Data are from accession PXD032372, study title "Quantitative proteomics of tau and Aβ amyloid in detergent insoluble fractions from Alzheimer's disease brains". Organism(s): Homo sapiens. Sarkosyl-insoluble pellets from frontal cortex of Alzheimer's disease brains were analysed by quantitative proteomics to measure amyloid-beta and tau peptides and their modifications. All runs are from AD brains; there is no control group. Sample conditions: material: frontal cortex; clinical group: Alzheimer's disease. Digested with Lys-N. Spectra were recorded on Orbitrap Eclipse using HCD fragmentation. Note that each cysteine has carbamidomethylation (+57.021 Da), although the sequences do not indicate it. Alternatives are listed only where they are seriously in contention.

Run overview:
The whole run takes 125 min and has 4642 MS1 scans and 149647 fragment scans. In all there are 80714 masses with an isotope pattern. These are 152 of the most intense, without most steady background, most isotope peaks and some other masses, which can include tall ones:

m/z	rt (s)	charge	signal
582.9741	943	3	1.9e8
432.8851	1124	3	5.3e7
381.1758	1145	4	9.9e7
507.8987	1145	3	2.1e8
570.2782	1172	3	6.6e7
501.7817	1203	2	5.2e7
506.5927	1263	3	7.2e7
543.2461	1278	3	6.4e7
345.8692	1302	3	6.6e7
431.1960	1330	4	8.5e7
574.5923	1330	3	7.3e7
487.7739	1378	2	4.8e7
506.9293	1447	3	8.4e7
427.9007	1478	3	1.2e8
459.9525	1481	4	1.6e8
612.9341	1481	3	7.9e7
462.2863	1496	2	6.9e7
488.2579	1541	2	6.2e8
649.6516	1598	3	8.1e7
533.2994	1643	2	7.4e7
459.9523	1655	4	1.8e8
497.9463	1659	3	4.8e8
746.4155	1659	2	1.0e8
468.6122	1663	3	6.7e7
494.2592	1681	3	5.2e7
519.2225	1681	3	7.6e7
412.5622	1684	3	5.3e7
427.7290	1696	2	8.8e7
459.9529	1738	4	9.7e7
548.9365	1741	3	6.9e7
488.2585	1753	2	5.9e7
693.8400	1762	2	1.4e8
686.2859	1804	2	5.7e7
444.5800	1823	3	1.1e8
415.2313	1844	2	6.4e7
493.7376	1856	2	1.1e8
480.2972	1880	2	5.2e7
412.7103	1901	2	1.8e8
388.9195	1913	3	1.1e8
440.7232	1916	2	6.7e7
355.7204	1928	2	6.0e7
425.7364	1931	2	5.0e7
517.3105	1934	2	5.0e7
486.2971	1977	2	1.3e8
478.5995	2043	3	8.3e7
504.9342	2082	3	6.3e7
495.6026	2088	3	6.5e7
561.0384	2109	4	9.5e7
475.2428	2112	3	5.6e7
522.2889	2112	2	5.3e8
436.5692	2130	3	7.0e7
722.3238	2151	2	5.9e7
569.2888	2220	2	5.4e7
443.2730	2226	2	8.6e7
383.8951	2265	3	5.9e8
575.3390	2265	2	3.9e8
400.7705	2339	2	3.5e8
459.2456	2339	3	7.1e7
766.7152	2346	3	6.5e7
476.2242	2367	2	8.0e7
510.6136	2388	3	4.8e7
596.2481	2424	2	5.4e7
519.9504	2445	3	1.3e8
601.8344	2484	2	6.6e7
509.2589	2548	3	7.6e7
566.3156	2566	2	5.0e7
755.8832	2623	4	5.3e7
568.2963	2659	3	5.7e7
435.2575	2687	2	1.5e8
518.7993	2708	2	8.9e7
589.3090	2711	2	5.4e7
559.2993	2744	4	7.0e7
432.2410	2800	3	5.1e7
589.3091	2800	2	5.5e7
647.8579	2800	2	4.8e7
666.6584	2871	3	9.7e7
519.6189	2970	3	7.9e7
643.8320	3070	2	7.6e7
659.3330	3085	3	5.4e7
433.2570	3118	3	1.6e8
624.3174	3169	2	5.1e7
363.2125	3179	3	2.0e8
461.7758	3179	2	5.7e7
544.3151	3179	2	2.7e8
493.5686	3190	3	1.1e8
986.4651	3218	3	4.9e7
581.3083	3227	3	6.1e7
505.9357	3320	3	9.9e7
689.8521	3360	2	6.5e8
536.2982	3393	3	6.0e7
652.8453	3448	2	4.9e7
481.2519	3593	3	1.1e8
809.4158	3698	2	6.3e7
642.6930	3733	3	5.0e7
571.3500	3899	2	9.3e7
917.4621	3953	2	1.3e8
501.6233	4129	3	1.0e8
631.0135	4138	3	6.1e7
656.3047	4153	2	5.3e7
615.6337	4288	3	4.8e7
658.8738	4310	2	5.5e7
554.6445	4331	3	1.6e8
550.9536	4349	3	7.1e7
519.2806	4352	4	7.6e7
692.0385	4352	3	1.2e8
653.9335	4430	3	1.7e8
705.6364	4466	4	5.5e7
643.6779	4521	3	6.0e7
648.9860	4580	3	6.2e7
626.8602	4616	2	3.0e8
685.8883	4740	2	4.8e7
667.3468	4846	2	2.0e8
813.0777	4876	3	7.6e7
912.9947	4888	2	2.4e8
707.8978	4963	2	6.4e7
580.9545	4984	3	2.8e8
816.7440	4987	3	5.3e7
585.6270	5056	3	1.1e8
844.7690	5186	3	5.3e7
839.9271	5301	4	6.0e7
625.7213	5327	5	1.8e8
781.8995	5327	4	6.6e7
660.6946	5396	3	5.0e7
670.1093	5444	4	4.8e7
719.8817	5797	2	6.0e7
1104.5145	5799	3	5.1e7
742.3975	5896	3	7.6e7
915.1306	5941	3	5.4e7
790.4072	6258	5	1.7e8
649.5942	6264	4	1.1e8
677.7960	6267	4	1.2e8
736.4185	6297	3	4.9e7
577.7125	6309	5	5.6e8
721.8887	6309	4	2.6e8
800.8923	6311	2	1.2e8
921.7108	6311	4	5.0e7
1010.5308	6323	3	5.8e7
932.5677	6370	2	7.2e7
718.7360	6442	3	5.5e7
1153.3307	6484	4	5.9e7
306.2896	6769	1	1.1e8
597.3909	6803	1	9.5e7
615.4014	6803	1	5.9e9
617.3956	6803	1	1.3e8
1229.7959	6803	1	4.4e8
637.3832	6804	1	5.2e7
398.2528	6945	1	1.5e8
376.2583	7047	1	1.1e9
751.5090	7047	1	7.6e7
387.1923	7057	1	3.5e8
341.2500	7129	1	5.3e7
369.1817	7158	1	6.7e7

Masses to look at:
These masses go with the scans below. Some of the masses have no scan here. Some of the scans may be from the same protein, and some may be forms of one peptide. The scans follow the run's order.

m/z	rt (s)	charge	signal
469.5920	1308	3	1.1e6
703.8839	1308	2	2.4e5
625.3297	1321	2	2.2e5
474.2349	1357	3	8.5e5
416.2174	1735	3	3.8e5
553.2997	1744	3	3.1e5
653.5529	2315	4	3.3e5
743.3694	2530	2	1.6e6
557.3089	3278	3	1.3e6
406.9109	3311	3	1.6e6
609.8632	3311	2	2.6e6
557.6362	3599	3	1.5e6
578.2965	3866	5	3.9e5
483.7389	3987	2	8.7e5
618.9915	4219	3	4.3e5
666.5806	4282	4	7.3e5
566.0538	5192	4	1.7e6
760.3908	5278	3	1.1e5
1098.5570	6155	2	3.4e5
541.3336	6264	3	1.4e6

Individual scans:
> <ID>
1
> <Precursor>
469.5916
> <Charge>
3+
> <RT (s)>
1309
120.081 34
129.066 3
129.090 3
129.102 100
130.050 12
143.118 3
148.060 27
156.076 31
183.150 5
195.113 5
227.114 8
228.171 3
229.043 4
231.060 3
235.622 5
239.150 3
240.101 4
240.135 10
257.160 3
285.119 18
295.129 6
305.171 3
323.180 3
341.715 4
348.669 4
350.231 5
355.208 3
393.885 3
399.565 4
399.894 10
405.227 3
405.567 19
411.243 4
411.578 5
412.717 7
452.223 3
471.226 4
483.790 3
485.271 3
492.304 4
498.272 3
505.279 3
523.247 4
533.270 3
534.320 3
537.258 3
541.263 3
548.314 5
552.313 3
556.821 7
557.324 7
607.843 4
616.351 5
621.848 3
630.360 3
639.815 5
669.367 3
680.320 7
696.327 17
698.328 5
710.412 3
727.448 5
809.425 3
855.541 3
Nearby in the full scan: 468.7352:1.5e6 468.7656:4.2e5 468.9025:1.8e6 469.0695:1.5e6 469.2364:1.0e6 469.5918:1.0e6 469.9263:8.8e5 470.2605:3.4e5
Matches:
1. KVKANSVKQEFE [0.99]
Fragment ions: 148.060 = y1 | 295.129 = y2 | 680.320 = y5 | 228.171 = b2 | 727.448 = b7 | 855.541 = b8 | 492.304 = b9++ | 556.821 = b10++ | 630.360 = b11++ | 130.050 = y1-H2O | 483.790 = b9-NH3++ | 548.314 = b10-NH3++ | 621.848 = b11-NH3++ | 485.271 = VKQE internal | 533.270 = KQEF internal | 120.081 = imm(F) | 557.324 = b10++ iso1

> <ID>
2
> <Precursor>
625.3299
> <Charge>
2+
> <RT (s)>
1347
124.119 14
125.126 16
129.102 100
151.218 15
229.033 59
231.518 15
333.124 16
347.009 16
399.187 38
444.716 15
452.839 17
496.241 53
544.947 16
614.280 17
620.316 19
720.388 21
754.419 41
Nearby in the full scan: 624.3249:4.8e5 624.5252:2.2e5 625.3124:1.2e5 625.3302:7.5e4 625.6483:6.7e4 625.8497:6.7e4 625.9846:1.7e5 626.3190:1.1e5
Matches:
1. KIQQQQPPPGE [0.60]
Fragment ions: 399.187 = y4 | 496.241 = y5 | 754.419 = b6

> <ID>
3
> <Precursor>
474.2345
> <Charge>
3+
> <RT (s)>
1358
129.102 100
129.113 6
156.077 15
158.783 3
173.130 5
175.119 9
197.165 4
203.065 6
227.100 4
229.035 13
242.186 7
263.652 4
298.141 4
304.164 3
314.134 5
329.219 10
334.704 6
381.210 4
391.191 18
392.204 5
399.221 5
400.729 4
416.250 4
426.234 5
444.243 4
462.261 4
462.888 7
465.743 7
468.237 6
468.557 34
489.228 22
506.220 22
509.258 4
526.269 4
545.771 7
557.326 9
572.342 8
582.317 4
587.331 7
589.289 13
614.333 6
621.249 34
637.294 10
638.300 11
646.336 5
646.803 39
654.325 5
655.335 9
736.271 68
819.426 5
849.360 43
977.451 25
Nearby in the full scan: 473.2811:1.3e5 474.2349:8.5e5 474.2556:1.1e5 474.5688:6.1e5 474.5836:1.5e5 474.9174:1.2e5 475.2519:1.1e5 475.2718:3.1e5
Matches:
1. KDSIKLDDDSER [0.99]
Fragment ions: 175.119 = y1 | 304.164 = y2 | 391.191 = y3 | 506.220 = y4 | 621.249 = y5 | 736.271 = y6 | 849.360 = y7 | 977.451 = y8 | 489.228 = y8++ | 545.771 = y9++ | 589.289 = y10++ | 646.803 = y11++ | 444.243 = b4 | 572.342 = b5 | 400.729 = b7++ | 638.300 = y11-NH3++ | 227.100 = b2-NH3 | 314.134 = b3-NH3 | 426.234 = b4-H2O | 334.704 = b6-NH3++ | 416.250 = a4 | 468.237 = prec-H2O+++ | 468.557 = prec-NH3+++ | 203.065 = DS internal | 242.186 = IK internal | 329.219 = SIK internal | 129.113 = imm(R)

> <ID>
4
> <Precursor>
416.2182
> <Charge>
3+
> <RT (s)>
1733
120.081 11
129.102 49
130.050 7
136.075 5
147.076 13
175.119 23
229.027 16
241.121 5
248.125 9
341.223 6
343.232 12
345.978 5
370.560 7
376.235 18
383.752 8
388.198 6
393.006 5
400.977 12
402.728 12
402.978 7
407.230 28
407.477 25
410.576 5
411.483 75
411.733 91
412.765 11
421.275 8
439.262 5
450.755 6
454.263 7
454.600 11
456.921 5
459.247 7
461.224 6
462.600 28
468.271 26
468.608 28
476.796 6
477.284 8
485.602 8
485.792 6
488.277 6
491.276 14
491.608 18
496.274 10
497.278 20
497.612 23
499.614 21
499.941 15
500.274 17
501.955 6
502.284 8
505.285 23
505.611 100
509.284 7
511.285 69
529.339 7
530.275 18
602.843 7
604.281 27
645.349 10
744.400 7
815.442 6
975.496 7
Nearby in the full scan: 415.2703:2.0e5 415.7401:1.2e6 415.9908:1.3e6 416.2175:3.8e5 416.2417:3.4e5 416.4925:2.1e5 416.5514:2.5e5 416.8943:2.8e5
Matches:
1. KCVAALTRACP [0.90]
Fragment ions: 604.281 = y5 | 388.198 = b3 | 530.275 = b5 | 744.400 = b7 | 450.755 = b8++

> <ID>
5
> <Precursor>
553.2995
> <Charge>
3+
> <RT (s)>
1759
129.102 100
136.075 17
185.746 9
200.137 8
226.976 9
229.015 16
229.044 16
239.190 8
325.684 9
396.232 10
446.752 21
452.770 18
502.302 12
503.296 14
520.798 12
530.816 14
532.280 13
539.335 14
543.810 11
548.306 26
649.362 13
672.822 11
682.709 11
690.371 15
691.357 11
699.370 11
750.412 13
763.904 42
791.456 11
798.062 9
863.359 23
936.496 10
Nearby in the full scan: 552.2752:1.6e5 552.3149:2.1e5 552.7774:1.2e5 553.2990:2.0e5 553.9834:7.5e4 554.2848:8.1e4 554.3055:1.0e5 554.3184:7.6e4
Matches: unassigned

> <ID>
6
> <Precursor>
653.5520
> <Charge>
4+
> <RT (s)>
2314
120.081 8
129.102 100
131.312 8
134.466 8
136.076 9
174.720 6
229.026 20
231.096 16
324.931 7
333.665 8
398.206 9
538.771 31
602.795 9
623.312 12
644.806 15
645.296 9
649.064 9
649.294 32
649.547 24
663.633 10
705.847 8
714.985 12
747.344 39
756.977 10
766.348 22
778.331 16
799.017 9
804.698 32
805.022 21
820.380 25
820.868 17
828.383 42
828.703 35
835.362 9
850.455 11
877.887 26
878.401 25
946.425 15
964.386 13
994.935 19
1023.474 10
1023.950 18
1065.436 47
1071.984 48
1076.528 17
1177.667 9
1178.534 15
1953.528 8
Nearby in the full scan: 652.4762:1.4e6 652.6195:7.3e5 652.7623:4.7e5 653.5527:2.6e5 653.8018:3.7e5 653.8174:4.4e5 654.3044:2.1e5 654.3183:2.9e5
Matches:
1. KADGPPGPHDGGDRPSAEARQDAYF [0.90]
Fragment ions: 705.847 = y12++ | 820.380 = y15++ | 877.887 = y16++ | 946.425 = y17++ | 994.935 = y18++ | 663.633 = y18+++ | 1023.474 = y19++ | 1071.984 = y20++ | 714.985 = y20+++ | 747.344 = y21+++ | 766.348 = y22+++ | 804.698 = y23+++ | 828.383 = y24+++ | 623.312 = b7 | 649.064 = prec-H2O++++ | 649.294 = prec-NH3++++ | 120.081 = imm(F) | 136.076 = imm(Y) | 649.547 = prec-NH3++++ iso1

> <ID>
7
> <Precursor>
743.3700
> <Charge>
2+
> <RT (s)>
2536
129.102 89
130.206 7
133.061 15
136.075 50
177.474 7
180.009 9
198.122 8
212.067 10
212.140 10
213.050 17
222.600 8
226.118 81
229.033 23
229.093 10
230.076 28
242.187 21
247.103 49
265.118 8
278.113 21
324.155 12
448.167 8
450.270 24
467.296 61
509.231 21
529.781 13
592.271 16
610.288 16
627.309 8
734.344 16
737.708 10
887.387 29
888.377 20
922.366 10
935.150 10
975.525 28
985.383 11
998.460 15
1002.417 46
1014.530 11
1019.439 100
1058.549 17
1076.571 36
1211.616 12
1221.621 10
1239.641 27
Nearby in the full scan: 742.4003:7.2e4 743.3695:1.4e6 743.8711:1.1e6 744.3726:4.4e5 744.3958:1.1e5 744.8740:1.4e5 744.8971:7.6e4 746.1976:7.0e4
Matches:
1. KLPQPPEGQTYNN [0.99]
Fragment ions: 133.061 = y1 | 247.103 = y2 | 1019.439 = y9 | 242.187 = b2 | 467.296 = b4 | 975.525 = b9 | 1076.571 = b10 | 1239.641 = b11 | 229.093 = y2-H2O | 230.076 = y2-NH3 | 1002.417 = y9-NH3 | 450.270 = b4-NH3 | 529.781 = b10-H2O++ | 1221.621 = b11-H2O | 198.122 = PQ-CO internal | 226.118 = PQ internal | 265.118 = TY internal | 278.113 = YN internal | 324.155 = PPE internal | 509.231 = PPEGQ internal | 136.075 = imm(Y)

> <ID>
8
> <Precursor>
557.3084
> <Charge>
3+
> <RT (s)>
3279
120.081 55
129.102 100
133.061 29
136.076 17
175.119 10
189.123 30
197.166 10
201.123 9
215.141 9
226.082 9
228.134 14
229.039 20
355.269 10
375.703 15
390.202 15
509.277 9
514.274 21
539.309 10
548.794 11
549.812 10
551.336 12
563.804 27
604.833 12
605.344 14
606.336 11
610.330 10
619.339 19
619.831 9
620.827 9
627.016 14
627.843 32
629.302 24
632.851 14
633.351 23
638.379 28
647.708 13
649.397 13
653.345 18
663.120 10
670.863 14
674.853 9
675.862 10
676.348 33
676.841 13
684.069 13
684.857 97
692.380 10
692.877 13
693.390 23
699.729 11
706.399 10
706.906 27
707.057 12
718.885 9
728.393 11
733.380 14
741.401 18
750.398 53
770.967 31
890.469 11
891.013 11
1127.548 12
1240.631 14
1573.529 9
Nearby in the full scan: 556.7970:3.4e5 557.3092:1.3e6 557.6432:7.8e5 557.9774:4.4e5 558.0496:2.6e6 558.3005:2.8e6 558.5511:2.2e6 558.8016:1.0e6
Matches:
1. KLLEDKNGEVQNLAV [0.90]
Fragment ions: 189.123 = y2 | 355.269 = b3 | 514.274 = b9++ | 563.804 = b10++ | 627.843 = b11++ | 684.857 = b12++ | 741.401 = b13++ | 676.348 = b12-NH3++

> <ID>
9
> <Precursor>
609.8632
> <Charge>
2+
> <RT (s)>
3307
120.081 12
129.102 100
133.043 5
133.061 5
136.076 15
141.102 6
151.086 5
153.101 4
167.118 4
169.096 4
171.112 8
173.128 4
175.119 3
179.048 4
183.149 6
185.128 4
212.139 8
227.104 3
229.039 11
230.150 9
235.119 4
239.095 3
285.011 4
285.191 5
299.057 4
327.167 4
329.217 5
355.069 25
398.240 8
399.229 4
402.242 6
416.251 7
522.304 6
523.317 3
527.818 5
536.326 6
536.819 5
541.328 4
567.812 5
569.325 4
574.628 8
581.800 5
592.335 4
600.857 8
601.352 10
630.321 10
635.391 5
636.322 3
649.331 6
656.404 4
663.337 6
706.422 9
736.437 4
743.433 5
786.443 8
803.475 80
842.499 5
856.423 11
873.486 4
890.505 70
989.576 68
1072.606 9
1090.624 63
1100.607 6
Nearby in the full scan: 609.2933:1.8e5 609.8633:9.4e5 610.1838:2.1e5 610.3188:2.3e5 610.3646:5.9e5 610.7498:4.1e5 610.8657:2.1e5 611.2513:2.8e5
Matches:
1. KTVSPALISRF [0.99]
Fragment ions: 522.304 = y4 | 635.391 = y5 | 706.422 = y6 | 803.475 = y7 | 402.242 = y7++ | 890.505 = y8 | 989.576 = y9 | 1090.624 = y10 | 230.150 = b2 | 329.217 = b3 | 416.251 = b4 | 786.443 = y7-NH3 | 873.486 = y8-NH3 | 1072.606 = y10-H2O | 212.139 = b2-H2O | 398.240 = b4-H2O | 600.857 = prec-H2O++ | 601.352 = prec-NH3++ | 141.102 = PA-CO internal | 169.096 = PA internal | 185.128 = AL internal | 120.081 = imm(F)

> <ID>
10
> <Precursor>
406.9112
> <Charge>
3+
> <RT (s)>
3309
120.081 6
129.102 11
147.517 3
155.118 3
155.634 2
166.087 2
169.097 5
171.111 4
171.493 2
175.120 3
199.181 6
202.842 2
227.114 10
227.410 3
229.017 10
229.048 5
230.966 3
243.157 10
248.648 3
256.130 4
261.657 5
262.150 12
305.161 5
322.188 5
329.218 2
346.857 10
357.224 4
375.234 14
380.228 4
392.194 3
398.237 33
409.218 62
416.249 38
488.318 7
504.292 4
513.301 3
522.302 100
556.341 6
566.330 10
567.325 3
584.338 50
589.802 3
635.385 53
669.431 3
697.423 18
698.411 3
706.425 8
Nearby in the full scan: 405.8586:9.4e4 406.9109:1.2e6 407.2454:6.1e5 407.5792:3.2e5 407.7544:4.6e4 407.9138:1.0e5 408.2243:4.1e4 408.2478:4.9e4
The same neutral mass as scan 9, in a different charge state and at about the same time. Recurring here: scan 9's b3, b4, y4, y5 and y6.
Matches:
1. KTVSPALISRF [0.99]
Fragment ions: 166.087 = y1 | 322.188 = y2 | 409.218 = y3 | 522.302 = y4 | 261.657 = y4++ | 635.385 = y5 | 706.425 = y6 | 329.218 = b3 | 416.249 = b4 | 513.301 = b5 | 584.338 = b6 | 697.423 = b7 | 305.161 = y2-NH3 | 392.194 = y3-NH3 | 504.292 = y4-H2O | 398.237 = b4-H2O | 566.330 = b6-H2O | 556.341 = a6 | 669.431 = a7 | 169.097 = PA internal | 256.130 = SPA internal | 357.224 = ISR internal | 120.081 = imm(F)

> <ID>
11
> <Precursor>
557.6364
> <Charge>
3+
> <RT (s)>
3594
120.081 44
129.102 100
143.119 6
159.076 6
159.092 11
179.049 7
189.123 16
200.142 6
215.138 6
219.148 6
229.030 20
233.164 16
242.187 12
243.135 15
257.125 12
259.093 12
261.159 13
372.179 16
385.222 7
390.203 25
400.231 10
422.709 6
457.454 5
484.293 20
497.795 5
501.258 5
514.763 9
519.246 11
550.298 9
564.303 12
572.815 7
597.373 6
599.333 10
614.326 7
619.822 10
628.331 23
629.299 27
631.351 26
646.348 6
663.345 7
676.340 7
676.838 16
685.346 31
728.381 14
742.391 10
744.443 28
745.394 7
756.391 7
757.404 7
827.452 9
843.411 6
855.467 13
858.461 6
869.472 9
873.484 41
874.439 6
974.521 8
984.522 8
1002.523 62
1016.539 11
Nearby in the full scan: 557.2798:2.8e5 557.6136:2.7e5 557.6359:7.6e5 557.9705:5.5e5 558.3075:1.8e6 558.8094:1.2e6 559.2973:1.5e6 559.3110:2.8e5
Compared with scan 8, the neutral mass is about 0.98 Da heavier. Recurring here: scan 8's y2. Shifted by that mass, divided by the ion's charge: scan 8's b9++ to 514.763, b10++ to 564.303, b11++ to 628.331, b12++ to 685.346.
Matches:
1. KLLEDKN[+0.9840]GEVQNLAV [0.95]
Fragment ions: 189.123 = y2 | 242.187 = b2 | 599.333 = b5 | 514.763 = b9++ | 564.303 = b10++ | 628.331 = b11++ | 685.346 = b12++ | 619.822 = b11-NH3++ | 676.340 = b12-H2O++ | 676.838 = b12-NH3++

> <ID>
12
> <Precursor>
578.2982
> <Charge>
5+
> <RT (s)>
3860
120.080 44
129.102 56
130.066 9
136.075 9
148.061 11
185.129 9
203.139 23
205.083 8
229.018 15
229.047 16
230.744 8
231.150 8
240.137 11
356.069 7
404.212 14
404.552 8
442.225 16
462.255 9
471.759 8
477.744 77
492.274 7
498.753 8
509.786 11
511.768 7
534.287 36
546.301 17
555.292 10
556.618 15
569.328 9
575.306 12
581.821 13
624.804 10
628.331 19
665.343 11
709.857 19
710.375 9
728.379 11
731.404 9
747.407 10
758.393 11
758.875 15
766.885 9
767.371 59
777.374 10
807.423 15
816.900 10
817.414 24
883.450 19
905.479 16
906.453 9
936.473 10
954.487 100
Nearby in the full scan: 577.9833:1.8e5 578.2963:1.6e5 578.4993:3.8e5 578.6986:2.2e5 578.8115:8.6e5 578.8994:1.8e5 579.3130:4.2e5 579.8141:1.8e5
Matches:
1. KFTGIKHEWQVN[+0.9840]GLDDIKDRSTLGE [0.90]
Fragment ions: 148.061 = y1 | 205.083 = y2 | 777.374 = y7 | 905.479 = y8 | 509.786 = y9++ | 624.804 = y11++ | 709.857 = y13++ | 767.371 = y14++ | 816.900 = y15++ | 628.331 = b10++ | 462.255 = b8-H2O++ | 555.292 = b9-H2O++ | 120.080 = imm(F)

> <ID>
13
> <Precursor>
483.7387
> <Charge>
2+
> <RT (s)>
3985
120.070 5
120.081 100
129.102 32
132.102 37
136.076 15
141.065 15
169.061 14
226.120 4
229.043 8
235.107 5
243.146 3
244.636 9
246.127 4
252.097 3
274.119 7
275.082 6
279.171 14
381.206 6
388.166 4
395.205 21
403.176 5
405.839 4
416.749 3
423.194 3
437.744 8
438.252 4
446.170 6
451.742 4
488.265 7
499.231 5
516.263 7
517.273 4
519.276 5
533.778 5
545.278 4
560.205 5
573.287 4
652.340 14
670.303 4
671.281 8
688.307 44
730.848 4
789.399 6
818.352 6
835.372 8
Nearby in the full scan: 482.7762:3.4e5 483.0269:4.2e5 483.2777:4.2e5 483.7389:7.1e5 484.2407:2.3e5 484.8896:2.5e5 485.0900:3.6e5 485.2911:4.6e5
Matches:
1. KNCIGDFL [0.99]
Fragment ions: 132.102 = y1 | 279.171 = y2 | 243.146 = b2 | 403.176 = b3 | 516.263 = b4 | 573.287 = b5 | 688.307 = b6 | 835.372 = b7 | 226.120 = b2-NH3 | 499.231 = b4-NH3 | 670.303 = b6-H2O | 671.281 = b6-NH3 | 818.352 = b7-NH3 | 488.265 = a4 | 275.082 = NC internal | 388.166 = NCI internal | 446.170 = CIGD internal | 120.081 = imm(F)

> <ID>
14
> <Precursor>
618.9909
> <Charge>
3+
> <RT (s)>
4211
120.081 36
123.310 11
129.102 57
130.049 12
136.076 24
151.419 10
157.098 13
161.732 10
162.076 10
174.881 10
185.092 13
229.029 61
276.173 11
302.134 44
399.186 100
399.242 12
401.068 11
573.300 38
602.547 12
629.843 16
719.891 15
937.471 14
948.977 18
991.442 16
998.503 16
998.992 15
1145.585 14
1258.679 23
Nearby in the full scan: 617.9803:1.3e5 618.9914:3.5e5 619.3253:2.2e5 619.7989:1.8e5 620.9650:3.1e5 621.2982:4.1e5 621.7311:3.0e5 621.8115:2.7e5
Matches:
1. KRDPGVITYDLPTPPGE [0.90]
Fragment ions: 302.134 = y3 | 399.186 = y4 | 1145.585 = b10 | 573.300 = b10++ | 1258.679 = b11 | 629.843 = b11++ | 130.049 = y1-H2O | 719.891 = b13-H2O++ | 129.102 = GV-CO internal | 157.098 = GV internal | 136.076 = imm(Y)

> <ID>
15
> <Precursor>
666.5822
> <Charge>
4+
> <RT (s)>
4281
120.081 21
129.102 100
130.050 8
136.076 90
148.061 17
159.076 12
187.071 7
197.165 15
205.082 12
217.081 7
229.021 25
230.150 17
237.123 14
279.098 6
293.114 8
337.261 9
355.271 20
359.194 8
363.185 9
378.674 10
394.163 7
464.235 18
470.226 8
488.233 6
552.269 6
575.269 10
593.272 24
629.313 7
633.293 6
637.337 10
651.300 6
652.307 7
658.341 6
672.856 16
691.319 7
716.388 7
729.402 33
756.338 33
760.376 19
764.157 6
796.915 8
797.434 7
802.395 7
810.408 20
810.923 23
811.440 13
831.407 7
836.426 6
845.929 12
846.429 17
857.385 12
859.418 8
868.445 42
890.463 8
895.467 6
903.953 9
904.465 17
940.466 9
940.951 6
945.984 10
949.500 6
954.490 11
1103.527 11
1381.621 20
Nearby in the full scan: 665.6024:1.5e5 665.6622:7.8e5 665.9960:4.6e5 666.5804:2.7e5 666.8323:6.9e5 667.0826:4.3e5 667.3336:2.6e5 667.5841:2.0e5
Matches:
1. KLLPLNDCRYALYDATYETKES [0.99]
Fragment ions: 363.185 = y3 | 464.235 = y4 | 593.272 = y5 | 756.338 = y6 | 378.674 = y6++ | 857.385 = y7 | 355.271 = b3 | 954.490 = b8 | 637.337 = b10++ | 672.856 = b11++ | 729.402 = b12++ | 810.923 = b13++ | 868.445 = b14++ | 903.953 = b15++ | 810.408 = b20+++ | 217.081 = y2-H2O | 575.269 = y5-H2O | 651.300 = y11-H2O++ | 337.261 = b3-H2O | 895.467 = b15-NH3++ | 945.984 = b16-NH3++ | 159.076 = DA-CO internal | 187.071 = DA internal | 230.150 = TK internal | 279.098 = YD internal | 293.114 = YE internal | 488.233 = ETKE internal | 136.076 = imm(Y)

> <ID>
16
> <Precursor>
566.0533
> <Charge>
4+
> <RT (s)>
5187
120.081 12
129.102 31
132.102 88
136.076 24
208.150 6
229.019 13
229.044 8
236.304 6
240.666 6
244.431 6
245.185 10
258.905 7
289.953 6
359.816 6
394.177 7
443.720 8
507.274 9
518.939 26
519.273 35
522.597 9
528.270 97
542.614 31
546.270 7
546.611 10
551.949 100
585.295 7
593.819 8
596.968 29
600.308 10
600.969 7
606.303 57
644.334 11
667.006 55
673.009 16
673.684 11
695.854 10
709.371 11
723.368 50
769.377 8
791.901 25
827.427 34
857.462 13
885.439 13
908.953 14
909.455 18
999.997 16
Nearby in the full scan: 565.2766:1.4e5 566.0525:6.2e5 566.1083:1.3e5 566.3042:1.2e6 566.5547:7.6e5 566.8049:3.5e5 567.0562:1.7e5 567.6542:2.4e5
Matches:
1. KEREENVKADVFHAYLSLL [0.99]
Fragment ions: 132.102 = y1 | 245.185 = y2 | 885.439 = b7 | 507.274 = b8++ | 600.308 = b10++ | 723.368 = b12++ | 791.901 = b13++ | 528.270 = b13+++ | 827.427 = b14++ | 551.949 = b14+++ | 908.953 = b15++ | 606.303 = b15+++ | 673.009 = b17+++ | 999.997 = b17-H2O++ | 120.081 = imm(F) | 136.076 = imm(Y) | 909.455 = b15++ iso1

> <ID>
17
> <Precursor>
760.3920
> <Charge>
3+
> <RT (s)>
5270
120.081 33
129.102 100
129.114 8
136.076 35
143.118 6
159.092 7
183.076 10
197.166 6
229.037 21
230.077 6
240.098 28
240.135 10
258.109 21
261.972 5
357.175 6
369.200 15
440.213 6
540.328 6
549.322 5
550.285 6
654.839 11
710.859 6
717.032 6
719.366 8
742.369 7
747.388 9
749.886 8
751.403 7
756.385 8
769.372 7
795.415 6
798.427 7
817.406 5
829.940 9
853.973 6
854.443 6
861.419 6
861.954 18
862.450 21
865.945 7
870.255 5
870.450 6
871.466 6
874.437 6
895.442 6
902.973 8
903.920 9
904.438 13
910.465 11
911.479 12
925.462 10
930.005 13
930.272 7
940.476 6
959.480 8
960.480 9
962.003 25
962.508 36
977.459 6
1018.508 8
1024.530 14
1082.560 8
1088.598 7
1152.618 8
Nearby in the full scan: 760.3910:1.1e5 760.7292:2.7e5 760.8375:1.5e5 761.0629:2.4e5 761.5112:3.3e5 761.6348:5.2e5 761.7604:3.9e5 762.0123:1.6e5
Matches:
1. [+42.0106]-ASGVTVNDEVIKVFNDM[+15.9949]KVR [0.90]
Fragment ions: 549.322 = y4 | 925.462 = y7 | 1024.530 = y8 | 1152.618 = y9 | 861.954 = y14++ | 911.479 = y15++ | 962.003 = y16++ | 258.109 = b3 | 357.175 = b4 | 751.403 = b14++ | 865.945 = b16++ | 902.973 = y15-NH3++ | 930.005 = y16-CH4SO++ | 183.076 = b2-H2O | 240.098 = b3-H2O | 440.213 = b5-H2O | 120.081 = imm(F) | 129.114 = imm(R) | 862.450 = y14++ iso1 | 962.508 = y16++ iso1

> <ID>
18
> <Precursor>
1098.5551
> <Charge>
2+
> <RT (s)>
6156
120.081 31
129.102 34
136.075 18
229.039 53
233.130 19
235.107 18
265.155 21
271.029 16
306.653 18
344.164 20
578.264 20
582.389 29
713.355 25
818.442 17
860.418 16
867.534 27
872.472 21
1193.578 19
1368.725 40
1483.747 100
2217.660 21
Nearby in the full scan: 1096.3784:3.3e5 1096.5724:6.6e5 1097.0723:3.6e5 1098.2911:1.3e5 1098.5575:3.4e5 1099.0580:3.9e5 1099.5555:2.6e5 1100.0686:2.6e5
Matches:
1. KQILVGDIGDTVEDPYTSFV [0.90]
Fragment ions: 265.155 = y2 | 713.355 = y6 | 582.389 = b5 | 867.534 = b8 | 1368.725 = b13 | 1483.747 = b14 | 235.107 = SF internal | 120.081 = imm(F) | 136.075 = imm(Y)

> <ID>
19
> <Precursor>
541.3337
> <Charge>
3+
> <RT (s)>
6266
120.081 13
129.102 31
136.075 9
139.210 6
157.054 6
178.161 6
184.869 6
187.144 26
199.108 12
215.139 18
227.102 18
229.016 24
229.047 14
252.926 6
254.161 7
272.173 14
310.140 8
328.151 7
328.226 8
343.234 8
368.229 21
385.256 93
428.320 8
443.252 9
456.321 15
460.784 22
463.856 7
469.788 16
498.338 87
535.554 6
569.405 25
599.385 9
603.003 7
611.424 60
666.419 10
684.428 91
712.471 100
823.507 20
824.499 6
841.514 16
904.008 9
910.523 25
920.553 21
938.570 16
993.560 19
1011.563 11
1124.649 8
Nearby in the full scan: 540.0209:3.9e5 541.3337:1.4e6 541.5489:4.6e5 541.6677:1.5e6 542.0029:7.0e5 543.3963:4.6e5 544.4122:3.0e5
Matches:
1. KLTLIDPETLLPRL [0.99]
Fragment ions: 385.256 = y3 | 498.338 = y4 | 611.424 = y5 | 712.471 = y6 | 841.514 = y7 | 938.570 = y8 | 469.788 = y8++ | 343.234 = b3 | 456.321 = b4 | 569.405 = b5 | 684.428 = b6 | 910.523 = b8 | 1011.563 = b9 | 1124.649 = b10 | 368.229 = y3-NH3 | 823.507 = y7-H2O | 920.553 = y8-H2O | 460.784 = y8-H2O++ | 666.419 = b6-H2O | 993.560 = b9-H2O | 428.320 = a4 | 187.144 = LT-CO internal | 199.108 = PE-CO internal | 215.139 = LT internal | 227.102 = PE internal | 254.161 = PR internal | 310.140 = PET-H2O internal | 328.151 = PET internal | 443.252 = TLID internal

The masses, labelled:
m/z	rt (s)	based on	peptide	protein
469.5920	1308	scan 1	KVKANSVKQEFE	CAND1
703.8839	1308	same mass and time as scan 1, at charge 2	KVKANSVKQEFE	CAND1
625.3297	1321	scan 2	KIQQQQPPPGE (uncertain)	VARS1, if the peptide is right
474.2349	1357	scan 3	KDSIKLDDDSER	CAND1
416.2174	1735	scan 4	KCVAALTRACP	CAND1
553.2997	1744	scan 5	not assigned	-
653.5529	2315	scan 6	KADGPPGPHDGGDRPSAEARQDAYF	TBC1D10B
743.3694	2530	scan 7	KLPQPPEGQTYNN	UBE2V2
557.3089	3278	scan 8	KLLEDKNGEVQNLAV	CAND1
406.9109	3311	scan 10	KTVSPALISRF	CAND1
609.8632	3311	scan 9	KTVSPALISRF	CAND1
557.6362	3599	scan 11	KLLEDKN[+0.9840]GEVQNLAV	CAND1
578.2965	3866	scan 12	KFTGIKHEWQVN[+0.9840]GLDDIKDRSTLGE	CFL2
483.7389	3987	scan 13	KNCIGDFL	CAND1
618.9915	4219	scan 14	KRDPGVITYDLPTPPGE	VARS1
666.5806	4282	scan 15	KLLPLNDCRYALYDATYETKES	CFL2
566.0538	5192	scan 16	KEREENVKADVFHAYLSLL	CAND1
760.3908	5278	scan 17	[+42.0106]-ASGVTVNDEVIKVFNDM[+15.9949]KVR	CFL2
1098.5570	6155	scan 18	KQILVGDIGDTVEDPYTSFV	CFL2
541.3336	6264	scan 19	KLTLIDPETLLPRL	CAND1

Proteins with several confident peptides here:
- Scans 1, 3, 4, 8, 9, 10, 11, 13, 16 and 19: 8 peptides of Cullin-associated NEDD8-dissociated protein 1 (CAND1, Q86VP6). These scans cover residues 36-47, 55-69, 373-402, 801-811, 957-970, 1005-1012 and 1156-1167 of its 1230 residues.
- Scans 12, 15, 17 and 18: 4 peptides of Cofilin-2 (CFL2, Q9Y281). These scans cover residues 2-21, 53-94 and 127-151 of its 166 residues.